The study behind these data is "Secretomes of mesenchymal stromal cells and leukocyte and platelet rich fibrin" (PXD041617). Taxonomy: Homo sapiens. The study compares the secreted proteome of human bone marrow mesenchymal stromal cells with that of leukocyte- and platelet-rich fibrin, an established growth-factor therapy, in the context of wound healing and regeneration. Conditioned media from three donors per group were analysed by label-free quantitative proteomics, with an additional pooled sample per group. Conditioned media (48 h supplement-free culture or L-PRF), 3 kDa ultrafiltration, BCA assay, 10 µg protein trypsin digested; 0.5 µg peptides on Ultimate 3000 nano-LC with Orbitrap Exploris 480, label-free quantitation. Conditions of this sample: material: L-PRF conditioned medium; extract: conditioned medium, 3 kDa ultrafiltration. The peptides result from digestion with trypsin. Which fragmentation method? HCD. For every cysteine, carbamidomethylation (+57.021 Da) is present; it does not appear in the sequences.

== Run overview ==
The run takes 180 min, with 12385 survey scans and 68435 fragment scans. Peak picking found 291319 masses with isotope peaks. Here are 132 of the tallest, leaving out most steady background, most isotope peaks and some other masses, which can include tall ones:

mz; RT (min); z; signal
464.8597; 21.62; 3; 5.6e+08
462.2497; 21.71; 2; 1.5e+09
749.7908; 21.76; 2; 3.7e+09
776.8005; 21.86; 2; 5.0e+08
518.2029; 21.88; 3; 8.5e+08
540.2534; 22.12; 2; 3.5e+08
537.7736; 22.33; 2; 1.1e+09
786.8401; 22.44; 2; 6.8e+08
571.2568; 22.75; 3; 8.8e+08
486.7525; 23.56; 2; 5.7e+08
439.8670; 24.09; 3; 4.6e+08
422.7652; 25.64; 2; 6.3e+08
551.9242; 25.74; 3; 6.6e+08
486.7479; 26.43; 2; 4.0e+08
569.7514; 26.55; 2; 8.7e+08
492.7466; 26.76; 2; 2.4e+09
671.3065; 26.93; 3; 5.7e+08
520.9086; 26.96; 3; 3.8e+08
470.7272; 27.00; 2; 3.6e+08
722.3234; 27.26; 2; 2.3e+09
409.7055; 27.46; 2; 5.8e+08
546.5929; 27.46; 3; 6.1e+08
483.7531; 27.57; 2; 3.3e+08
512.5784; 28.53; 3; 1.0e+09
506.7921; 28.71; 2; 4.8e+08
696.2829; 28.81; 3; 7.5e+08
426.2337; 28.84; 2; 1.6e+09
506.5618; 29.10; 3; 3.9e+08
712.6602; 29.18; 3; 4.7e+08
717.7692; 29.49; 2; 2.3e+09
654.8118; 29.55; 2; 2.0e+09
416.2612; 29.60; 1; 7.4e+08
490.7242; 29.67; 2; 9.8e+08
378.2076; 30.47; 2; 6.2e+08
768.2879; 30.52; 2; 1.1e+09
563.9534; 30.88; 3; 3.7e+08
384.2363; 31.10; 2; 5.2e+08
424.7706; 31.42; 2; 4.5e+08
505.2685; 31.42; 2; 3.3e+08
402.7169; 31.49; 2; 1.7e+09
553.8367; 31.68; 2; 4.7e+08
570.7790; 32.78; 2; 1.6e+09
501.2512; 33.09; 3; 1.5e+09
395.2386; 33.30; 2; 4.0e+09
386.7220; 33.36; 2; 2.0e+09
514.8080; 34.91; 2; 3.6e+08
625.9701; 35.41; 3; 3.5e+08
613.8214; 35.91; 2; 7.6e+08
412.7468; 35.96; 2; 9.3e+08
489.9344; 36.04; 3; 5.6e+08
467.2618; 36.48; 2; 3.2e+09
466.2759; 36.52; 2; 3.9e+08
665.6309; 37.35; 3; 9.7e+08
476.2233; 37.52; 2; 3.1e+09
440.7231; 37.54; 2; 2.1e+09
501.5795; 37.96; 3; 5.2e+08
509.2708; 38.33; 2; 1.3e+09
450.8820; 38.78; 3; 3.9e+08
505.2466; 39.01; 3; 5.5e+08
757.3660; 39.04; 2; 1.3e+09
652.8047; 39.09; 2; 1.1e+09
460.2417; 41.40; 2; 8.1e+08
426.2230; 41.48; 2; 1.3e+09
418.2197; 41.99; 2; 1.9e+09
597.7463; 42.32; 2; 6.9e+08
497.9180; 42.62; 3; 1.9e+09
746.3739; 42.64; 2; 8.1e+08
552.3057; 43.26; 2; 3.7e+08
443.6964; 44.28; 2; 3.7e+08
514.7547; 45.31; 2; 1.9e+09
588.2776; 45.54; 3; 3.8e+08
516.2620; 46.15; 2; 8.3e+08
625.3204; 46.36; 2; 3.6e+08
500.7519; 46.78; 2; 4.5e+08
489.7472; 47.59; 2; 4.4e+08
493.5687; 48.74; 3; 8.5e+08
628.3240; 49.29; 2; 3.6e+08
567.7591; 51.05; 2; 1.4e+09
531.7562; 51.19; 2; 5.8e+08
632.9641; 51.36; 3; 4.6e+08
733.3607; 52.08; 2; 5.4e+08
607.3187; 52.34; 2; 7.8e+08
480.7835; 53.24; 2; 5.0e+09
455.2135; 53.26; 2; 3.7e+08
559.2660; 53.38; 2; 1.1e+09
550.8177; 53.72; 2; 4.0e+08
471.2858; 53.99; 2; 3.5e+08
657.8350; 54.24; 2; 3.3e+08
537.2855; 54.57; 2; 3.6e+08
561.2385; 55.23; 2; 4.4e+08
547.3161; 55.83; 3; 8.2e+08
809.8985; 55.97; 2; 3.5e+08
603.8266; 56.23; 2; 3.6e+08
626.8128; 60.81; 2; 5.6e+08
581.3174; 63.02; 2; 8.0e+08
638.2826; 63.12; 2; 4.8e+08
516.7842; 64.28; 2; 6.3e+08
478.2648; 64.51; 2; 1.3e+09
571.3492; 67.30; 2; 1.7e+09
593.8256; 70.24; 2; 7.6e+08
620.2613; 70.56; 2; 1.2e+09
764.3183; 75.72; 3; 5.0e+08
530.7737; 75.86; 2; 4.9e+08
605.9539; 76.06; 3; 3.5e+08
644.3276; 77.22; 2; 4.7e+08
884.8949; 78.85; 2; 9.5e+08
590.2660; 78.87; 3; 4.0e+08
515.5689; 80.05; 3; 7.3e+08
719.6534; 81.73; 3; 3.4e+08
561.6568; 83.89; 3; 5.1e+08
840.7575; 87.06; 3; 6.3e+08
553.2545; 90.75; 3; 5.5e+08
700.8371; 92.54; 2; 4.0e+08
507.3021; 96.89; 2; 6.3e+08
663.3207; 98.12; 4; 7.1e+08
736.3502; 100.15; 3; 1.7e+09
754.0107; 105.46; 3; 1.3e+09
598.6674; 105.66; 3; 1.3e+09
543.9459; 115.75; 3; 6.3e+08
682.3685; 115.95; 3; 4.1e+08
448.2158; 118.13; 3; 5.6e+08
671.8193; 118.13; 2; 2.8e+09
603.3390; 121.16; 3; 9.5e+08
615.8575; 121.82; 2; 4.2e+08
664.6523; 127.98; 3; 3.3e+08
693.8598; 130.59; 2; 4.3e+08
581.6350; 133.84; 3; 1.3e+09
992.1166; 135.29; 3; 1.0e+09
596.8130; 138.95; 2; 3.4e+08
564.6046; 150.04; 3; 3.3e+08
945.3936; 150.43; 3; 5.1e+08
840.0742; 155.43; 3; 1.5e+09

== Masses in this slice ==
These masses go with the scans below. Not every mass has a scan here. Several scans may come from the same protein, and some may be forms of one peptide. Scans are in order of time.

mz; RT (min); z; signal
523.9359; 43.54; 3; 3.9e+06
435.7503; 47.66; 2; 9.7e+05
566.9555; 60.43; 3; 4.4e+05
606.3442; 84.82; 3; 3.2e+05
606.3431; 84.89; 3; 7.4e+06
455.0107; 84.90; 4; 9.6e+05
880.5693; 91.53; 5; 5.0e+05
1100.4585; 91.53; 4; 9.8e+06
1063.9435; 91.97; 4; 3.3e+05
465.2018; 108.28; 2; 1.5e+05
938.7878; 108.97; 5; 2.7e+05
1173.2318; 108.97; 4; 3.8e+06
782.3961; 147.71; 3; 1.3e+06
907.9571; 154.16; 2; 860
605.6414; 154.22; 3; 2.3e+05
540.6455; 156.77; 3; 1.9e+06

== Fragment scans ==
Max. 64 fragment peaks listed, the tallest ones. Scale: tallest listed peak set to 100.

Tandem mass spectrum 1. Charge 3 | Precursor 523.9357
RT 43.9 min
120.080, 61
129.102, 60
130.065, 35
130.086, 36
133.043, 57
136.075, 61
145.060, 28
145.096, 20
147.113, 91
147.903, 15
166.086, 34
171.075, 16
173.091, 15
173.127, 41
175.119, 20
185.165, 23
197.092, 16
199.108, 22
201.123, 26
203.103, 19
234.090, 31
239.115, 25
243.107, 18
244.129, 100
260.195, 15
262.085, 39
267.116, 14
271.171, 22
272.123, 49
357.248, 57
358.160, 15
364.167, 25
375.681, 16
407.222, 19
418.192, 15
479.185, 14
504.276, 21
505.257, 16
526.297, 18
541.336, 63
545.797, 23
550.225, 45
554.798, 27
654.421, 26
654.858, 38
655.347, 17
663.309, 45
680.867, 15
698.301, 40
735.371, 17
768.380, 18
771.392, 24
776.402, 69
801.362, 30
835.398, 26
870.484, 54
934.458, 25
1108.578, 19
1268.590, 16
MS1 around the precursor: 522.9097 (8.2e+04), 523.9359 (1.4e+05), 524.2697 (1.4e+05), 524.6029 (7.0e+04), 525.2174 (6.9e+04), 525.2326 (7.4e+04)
Ion assignments: 147.11 y1; 260.20 y2; 357.25 y3; 541.34 y5; 271.17 y5++; 654.42 y6; 870.48 y8; 504.28 y9++; 554.80 y10++; 654.86 y12++; 262.09 b2; 801.36 b7; 129.10 y1-H2O; 130.09 y1-NH3; 545.80 y10-H2O++; 234.09 a2; 133.04 Imm-C(cam)
Best hit: TCTVTHTDLPSPLK 0.99

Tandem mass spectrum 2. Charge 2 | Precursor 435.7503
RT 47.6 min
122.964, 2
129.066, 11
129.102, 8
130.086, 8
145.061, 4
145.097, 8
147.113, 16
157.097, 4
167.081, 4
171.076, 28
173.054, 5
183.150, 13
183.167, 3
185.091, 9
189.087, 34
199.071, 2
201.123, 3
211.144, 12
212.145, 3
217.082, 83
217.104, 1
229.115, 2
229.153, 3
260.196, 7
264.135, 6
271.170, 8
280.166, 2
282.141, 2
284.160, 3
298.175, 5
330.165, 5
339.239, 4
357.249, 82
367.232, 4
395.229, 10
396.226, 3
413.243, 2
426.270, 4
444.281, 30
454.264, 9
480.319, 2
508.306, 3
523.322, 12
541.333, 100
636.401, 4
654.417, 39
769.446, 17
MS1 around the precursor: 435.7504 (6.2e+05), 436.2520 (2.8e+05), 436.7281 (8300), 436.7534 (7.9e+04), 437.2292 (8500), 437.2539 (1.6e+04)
Compared with scan 1, the neutral mass is about 699.30 Da lighter. Shared peaks include scan 1's y1, y2, y3, y5, y5++ and y6.
Ion assignments: 147.11 y1; 260.20 y2; 357.25 y3; 444.28 y4; 541.33 y5; 271.17 y5++; 654.42 y6; 769.45 y7; 217.08 b2; 330.17 b3; 129.10 y1-H2O; 130.09 y1-NH3; 339.24 y3-H2O; 426.27 y4-H2O; 523.32 y5-H2O; 636.40 y6-H2O; 199.07 b2-H2O; 189.09 a2; 157.10 int PS-CO; 167.08 int PS-H2O; 183.15 int LP-CO; 185.09 int PS; 211.14 int LP; 280.17 int LPS-H2O; 298.18 int LPS; 395.23 int LPSP; 212.15 int LP M+1
Best hit: TDLPSPLK 0.99

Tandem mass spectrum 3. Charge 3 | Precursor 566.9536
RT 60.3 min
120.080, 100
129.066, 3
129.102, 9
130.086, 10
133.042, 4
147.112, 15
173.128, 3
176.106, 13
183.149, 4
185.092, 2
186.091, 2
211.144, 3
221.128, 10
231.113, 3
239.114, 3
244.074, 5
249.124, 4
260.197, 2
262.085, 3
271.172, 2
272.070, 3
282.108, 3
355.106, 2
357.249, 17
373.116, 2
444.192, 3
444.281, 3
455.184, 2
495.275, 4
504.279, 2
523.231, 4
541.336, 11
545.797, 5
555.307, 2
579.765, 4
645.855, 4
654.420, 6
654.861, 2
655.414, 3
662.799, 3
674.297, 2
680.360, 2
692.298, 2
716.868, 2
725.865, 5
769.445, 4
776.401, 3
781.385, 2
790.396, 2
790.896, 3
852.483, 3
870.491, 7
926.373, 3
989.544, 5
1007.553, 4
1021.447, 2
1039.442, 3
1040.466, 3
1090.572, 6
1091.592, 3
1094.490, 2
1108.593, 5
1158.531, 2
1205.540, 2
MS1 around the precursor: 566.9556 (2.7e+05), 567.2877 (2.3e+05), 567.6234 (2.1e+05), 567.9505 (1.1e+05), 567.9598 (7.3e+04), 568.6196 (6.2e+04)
Compared with scan 1, this peptide measures about 129.05 Da heavier. Shared peaks include that scan's y1, y2, y3, y5, y5++, y6, y8 and y9++.
Ion assignments: 147.11 y1; 260.20 y2; 357.25 y3; 444.28 y4; 541.34 y5; 271.17 y5++; 654.42 y6; 769.45 y7; 870.49 y8; 1007.55 y9; 504.28 y9++; 545.80 y10++; 645.86 y12++; 725.87 y13++; 776.40 y14++; 249.12 b2; 692.30 b6; 523.23 b9++; 1158.53 b10; 579.77 b10++; 129.10 y1-H2O; 130.09 y1-NH3; 852.48 y8-H2O; 989.54 y9-H2O; 495.28 y9-H2O++; 716.87 y13-H2O++; 231.11 b2-H2O; 674.30 b6-H2O; 662.80 b12-H2O++; 221.13 a2; 183.15 int LP-CO; 185.09 int PS; 211.14 int LP; 239.11 int HT; 244.07 int TC-H2O; 262.09 int TC; 444.19 int CTVT(-18.01); 120.08 Imm-F; 133.04 Imm-C(cam)
Best hit: FTCTVT(-18.01)HTDLPSPLK 0.75; alternatively FTCT(-18.01)VTHTDLPSPLK 0.10

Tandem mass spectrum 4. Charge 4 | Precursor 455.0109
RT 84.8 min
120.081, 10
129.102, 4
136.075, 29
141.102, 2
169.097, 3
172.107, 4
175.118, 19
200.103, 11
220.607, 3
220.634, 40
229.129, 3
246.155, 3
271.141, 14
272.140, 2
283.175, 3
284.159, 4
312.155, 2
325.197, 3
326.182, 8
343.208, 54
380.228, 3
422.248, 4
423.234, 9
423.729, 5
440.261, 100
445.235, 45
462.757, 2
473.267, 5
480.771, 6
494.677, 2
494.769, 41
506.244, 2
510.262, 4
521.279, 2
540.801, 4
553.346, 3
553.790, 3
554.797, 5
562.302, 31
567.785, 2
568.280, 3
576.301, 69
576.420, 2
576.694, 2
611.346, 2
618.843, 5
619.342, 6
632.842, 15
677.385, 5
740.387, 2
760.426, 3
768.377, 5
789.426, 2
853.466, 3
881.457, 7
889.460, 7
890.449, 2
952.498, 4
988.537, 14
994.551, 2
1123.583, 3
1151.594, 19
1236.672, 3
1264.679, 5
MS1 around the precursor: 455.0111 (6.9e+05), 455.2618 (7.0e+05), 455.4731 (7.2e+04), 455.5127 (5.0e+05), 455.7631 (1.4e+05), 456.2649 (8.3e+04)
Ion assignments: 175.12 y1; 246.16 y2; 343.21 y3; 172.11 y3++; 440.26 y4; 220.63 y4++; 553.35 y5; 200.10 b2; 271.14 b3; 521.28 b5; 677.39 b6; 889.46 b8; 445.24 b8++; 988.54 b9; 494.77 b9++; 1151.59 b10; 576.30 b10++; 1264.68 b11; 632.84 b11++; 229.13 y2-NH3; 325.20 y3-H2O; 326.18 y3-NH3; 422.25 y4-H2O; 423.23 y4-NH3; 567.79 b10-NH3++; 141.10 int PA-CO; 169.10 int PA; 312.16 int PDV; 506.24 int HRPD; 136.08 Imm-Y
Best hit: (+43.01)-GVALHRPDVYLLPPAR 0.90

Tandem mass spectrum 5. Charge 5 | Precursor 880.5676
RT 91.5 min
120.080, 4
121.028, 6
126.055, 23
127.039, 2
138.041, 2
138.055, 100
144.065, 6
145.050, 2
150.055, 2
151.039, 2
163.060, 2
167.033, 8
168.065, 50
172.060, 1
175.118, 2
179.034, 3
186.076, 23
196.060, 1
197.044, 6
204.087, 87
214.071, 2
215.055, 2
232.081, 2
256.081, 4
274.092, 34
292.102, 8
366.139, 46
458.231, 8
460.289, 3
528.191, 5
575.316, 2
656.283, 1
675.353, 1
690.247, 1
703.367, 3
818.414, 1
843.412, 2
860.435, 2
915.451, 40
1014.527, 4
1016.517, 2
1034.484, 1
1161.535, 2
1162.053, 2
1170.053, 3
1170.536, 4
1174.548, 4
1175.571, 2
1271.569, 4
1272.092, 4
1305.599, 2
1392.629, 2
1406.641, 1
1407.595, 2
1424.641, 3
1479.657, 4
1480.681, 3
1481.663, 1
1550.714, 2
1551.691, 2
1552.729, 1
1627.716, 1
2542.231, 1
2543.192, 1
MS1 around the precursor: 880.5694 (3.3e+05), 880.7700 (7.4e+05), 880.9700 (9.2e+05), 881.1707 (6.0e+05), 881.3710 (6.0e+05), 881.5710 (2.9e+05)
Ion assignments: 175.12 y1; 460.29 y4; 575.32 y5; 703.37 y6; 818.41 y7; 915.45 y8; 458.23 y8++; 1014.53 y9; 1174.55 y10; 1305.60 y11; 1392.63 y12; 1479.66 y13; 1550.71 y14; 675.35 b6; 860.44 b8; 1034.48 b10; 1424.64 b13; 843.41 b8-NH3; 1406.64 b13-H2O; 1407.60 b13-NH3; 138.06 HexNAc fragment; 144.07 HexNAc fragment; 168.07 HexNAc-2H2O; 186.08 HexNAc-H2O; 204.09 HexNAc; 274.09 NeuAc-H2O; 292.10 NeuAc; 366.14 HexHexNAc; 528.19 Hex2HexNAc; 1170.05 Y0++; 1271.57 Y1++; 120.08 Imm-F
Best hit: GLTFQQNASSMCVPDQDTAIR, glycosylated (about 2060 Da of glycan, composition uncertain) 0.90

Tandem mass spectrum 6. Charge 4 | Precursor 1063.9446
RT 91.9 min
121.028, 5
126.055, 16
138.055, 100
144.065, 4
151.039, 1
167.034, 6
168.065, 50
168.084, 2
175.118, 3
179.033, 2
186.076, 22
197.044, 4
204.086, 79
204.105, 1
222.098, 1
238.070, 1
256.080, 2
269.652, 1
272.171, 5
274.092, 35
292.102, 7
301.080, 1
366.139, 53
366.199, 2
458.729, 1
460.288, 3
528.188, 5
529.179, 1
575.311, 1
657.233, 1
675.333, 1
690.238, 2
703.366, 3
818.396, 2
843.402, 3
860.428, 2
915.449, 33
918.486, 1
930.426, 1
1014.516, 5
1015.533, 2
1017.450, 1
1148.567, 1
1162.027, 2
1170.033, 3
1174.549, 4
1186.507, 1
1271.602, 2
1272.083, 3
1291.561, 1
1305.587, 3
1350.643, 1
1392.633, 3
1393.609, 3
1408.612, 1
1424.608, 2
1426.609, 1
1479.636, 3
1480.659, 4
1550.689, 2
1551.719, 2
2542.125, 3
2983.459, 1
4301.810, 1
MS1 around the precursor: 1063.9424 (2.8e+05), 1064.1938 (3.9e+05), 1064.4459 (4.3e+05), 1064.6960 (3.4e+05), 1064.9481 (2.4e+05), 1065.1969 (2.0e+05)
Ion assignments: 175.12 y1; 460.29 y4; 575.31 y5; 703.37 y6; 818.40 y7; 915.45 y8; 1014.52 y9; 1174.55 y10; 1305.59 y11; 1392.63 y12; 1479.64 y13; 1550.69 y14; 675.33 b6; 860.43 b8; 1424.61 b13; 843.40 b8-NH3; 930.43 b9-NH3; 1017.45 b10-NH3; 138.06 HexNAc fragment; 144.07 HexNAc fragment; 168.07 HexNAc-2H2O; 186.08 HexNAc-H2O; 204.09 HexNAc; 274.09 NeuAc-H2O; 292.10 NeuAc; 366.14 HexHexNAc; 528.19 Hex2HexNAc; 657.23 HexHexNAcNeuAc; 1170.03 Y0++; 2542.13 Y1
Best hit: GLTFQQN(+1913.68)ASSMCVPDQDTAIR 0.90

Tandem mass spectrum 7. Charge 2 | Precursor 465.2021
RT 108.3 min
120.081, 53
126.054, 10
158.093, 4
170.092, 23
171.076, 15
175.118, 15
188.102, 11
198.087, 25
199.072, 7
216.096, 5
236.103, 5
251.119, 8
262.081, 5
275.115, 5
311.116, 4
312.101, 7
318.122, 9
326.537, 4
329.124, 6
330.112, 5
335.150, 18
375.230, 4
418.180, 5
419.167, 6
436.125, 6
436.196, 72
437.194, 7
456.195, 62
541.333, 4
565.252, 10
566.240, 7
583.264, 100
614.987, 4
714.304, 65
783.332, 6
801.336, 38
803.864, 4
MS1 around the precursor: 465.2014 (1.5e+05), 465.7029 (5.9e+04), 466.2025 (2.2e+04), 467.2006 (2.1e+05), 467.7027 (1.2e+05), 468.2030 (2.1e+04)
Ion assignments: 175.12 y1; 335.15 y2; 436.20 y3; 583.26 y4; 714.30 y5; 801.34 y6; 216.10 b2; 158.09 y1-NH3; 318.12 y2-NH3; 419.17 y3-NH3; 565.25 y4-H2O; 566.24 y4-NH3; 783.33 y6-H2O; 198.09 b2-H2O; 199.07 b2-NH3; 329.12 b3-H2O; 330.11 b3-NH3; 188.10 a2; 456.20 precursor-H2O++; 120.08 Imm-F
Best hit: QSMFTCR 0.99

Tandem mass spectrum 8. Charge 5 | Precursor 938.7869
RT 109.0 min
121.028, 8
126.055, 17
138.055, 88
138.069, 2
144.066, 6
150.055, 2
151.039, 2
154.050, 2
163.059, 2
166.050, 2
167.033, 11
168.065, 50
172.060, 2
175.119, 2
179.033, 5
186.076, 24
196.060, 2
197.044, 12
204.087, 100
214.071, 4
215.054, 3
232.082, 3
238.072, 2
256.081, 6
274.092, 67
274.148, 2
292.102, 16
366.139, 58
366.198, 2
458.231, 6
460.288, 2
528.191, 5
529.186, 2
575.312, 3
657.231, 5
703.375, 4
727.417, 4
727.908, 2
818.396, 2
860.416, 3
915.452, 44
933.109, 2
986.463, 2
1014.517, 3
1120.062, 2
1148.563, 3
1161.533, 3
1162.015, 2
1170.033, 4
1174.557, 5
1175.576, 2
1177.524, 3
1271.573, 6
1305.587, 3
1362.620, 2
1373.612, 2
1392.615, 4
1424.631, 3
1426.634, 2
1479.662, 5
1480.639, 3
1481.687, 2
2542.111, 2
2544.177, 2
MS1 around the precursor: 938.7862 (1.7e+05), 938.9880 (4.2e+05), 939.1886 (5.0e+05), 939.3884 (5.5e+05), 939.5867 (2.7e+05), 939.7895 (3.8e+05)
Ion assignments: 175.12 y1; 460.29 y4; 575.31 y5; 703.38 y6; 818.40 y7; 915.45 y8; 458.23 y8++; 1014.52 y9; 1174.56 y10; 1305.59 y11; 1392.62 y12; 1479.66 y13; 860.42 b8; 1424.63 b13; 138.06 HexNAc fragment; 144.07 HexNAc fragment; 168.07 HexNAc-2H2O; 186.08 HexNAc-H2O; 204.09 HexNAc; 366.14 HexHexNAc; 528.19 Hex2HexNAc; 1170.03 Y0++; 1271.57 Y1++; 2542.11 Y1
Best hit: GLTFQQNASSMCVPDQDTAIR with an N-glycan of about 2351 Da, composition not settled 0.90

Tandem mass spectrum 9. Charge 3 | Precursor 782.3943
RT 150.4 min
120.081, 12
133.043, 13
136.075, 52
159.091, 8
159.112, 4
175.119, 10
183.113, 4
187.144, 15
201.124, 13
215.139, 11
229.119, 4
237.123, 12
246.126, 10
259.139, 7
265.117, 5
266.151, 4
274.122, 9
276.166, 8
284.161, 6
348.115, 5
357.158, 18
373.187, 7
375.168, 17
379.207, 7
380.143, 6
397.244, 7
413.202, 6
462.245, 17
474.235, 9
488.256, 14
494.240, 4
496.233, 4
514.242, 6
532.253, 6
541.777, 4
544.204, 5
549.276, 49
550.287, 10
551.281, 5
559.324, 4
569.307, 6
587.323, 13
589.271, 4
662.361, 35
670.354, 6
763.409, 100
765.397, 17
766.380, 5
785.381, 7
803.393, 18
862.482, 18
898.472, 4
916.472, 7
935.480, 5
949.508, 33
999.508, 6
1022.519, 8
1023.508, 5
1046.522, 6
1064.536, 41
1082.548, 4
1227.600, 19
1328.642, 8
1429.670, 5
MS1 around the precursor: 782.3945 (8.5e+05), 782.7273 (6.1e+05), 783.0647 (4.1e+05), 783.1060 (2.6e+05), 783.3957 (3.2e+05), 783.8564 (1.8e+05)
Ion assignments: 175.12 y1; 276.17 y2; 462.25 y3; 549.28 y4; 662.36 y5; 763.41 y6; 862.48 y7; 949.51 y8; 1064.54 y9; 1227.60 y10; 1328.64 y11; 215.14 b2; 375.17 b3; 488.26 b4; 587.32 b5; 803.39 b7; 916.47 b8; 259.14 y2-NH3; 532.25 y4-NH3; 1046.52 y9-H2O; 357.16 b3-H2O; 569.31 b5-H2O; 670.35 b6-H2O; 785.38 b7-H2O; 898.47 b8-H2O; 999.51 b9-H2O; 187.14 a2; 559.32 a5; 183.11 int VT-H2O; 201.12 int VT; 229.12 int DL; 237.12 int TY-CO; 246.13 int CL-CO; 265.12 int TY; 274.12 int CL; 373.19 int CLV; 380.14 int TYD; 474.24 int TCLV; 133.04 Imm-C(cam); 136.08 Imm-Y; 159.09 Imm-W
Best hit: LTCLVTDLTTYDSVTISWTR 0.99

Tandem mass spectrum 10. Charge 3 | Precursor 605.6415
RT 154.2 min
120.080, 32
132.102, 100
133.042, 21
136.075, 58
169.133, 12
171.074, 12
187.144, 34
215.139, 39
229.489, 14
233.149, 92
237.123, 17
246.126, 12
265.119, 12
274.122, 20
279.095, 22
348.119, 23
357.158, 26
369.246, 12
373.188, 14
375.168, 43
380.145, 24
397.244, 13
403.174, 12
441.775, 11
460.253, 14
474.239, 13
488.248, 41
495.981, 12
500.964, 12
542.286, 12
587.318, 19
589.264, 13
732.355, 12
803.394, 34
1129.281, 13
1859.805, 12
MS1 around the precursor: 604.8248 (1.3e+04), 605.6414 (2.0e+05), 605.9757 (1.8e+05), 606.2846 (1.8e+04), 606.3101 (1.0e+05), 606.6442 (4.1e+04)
Relative to scan 9, the neutral mass is about 530.26 Da lighter. The peaks in common include that scan's b2, b3, b4, b5 and b7. Moved by the same mass: that scan's y5 to 132.10 (y1 here), y6 to 233.15 (y2 here).
Ion assignments: 132.10 y1; 233.15 y2; 215.14 b2; 375.17 b3; 488.25 b4; 587.32 b5; 803.39 b7; 357.16 b3-H2O; 187.14 a2; 237.12 int TY-CO; 246.13 int CL-CO; 265.12 int TY; 274.12 int CL; 279.10 int YD; 373.19 int CLV; 380.15 int TYD; 474.24 int TCLV; 133.04 Imm-C(cam); 136.08 Imm-Y
Best hit: LTCLVTDLTTYDSVTI 0.90

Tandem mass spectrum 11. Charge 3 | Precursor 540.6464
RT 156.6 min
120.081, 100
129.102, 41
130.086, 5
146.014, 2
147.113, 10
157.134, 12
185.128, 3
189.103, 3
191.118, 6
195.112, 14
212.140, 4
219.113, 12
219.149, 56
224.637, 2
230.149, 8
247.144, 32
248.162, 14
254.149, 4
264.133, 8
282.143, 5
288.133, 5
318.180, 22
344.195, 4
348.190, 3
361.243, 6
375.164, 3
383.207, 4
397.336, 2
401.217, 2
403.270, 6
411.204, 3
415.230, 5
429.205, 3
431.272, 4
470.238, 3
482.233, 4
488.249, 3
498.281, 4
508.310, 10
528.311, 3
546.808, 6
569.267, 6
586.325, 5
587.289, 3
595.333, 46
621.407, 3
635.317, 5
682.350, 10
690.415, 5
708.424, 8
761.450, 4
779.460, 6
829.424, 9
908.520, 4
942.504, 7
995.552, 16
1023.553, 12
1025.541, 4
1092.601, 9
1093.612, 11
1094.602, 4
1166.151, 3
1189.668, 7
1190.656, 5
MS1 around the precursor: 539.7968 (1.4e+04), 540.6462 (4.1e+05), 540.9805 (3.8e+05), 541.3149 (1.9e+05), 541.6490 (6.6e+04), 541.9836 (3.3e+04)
Ion assignments: nothing assigned
Best hit: no confident match

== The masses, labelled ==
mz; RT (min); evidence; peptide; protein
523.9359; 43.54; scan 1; TCTVTHTDLPSPLK; IGHM (or a close relative)
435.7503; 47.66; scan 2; TDLPSPLK; IGHM (or a close relative)
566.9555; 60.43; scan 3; FTCTVT(-18.01)HTDLPSPLK (site uncertain); IGHM (or a close relative)
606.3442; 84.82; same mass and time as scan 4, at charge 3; (+43.01)-GVALHRPDVYLLPPAR; IGHM (or a close relative)
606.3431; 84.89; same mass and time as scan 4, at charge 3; (+43.01)-GVALHRPDVYLLPPAR; IGHM (or a close relative)
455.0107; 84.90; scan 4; (+43.01)-GVALHRPDVYLLPPAR; IGHM (or a close relative)
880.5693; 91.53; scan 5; GLTFQQNASSMCVPDQDTAIR with an N-glycan of about 2060 Da, composition not settled; IGHM (or a close relative)
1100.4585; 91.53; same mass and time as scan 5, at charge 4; GLTFQQNASSMCVPDQDTAIR with an N-glycan of about 2060 Da, composition not settled; IGHM (or a close relative)
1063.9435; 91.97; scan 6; GLTFQQN(+1913.68)ASSMCVPDQDTAIR; IGHM (or a close relative)
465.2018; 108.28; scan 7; QSMFTCR; IGHM
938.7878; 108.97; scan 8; GLTFQQNASSMCVPDQDTAIR, glycosylated (about 2351 Da of glycan, composition uncertain); IGHM (or a close relative)
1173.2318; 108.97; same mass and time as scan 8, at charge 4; GLTFQQNASSMCVPDQDTAIR carrying about 2351 Da of N-glycan of unsettled composition; IGHM (or a close relative)
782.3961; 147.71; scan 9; LTCLVTDLTTYDSVTISWTR; IGHM (or a close relative)
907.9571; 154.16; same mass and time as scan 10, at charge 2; LTCLVTDLTTYDSVTI; IGHM (or a close relative)
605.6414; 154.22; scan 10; LTCLVTDLTTYDSVTI; IGHM (or a close relative)
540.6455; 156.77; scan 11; unassigned; -

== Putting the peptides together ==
- Scans 1, 2, 3, 4, 5, 6, 7, 8, 9 and 10: 8 peptides of Immunoglobulin heavy constant mu (IGHM, P01871). These scans cover residues 192-198, 203-223, 242-261, 301-315 and 323-338 of its 474 residues. 7 of the peptides could also come from a close relative.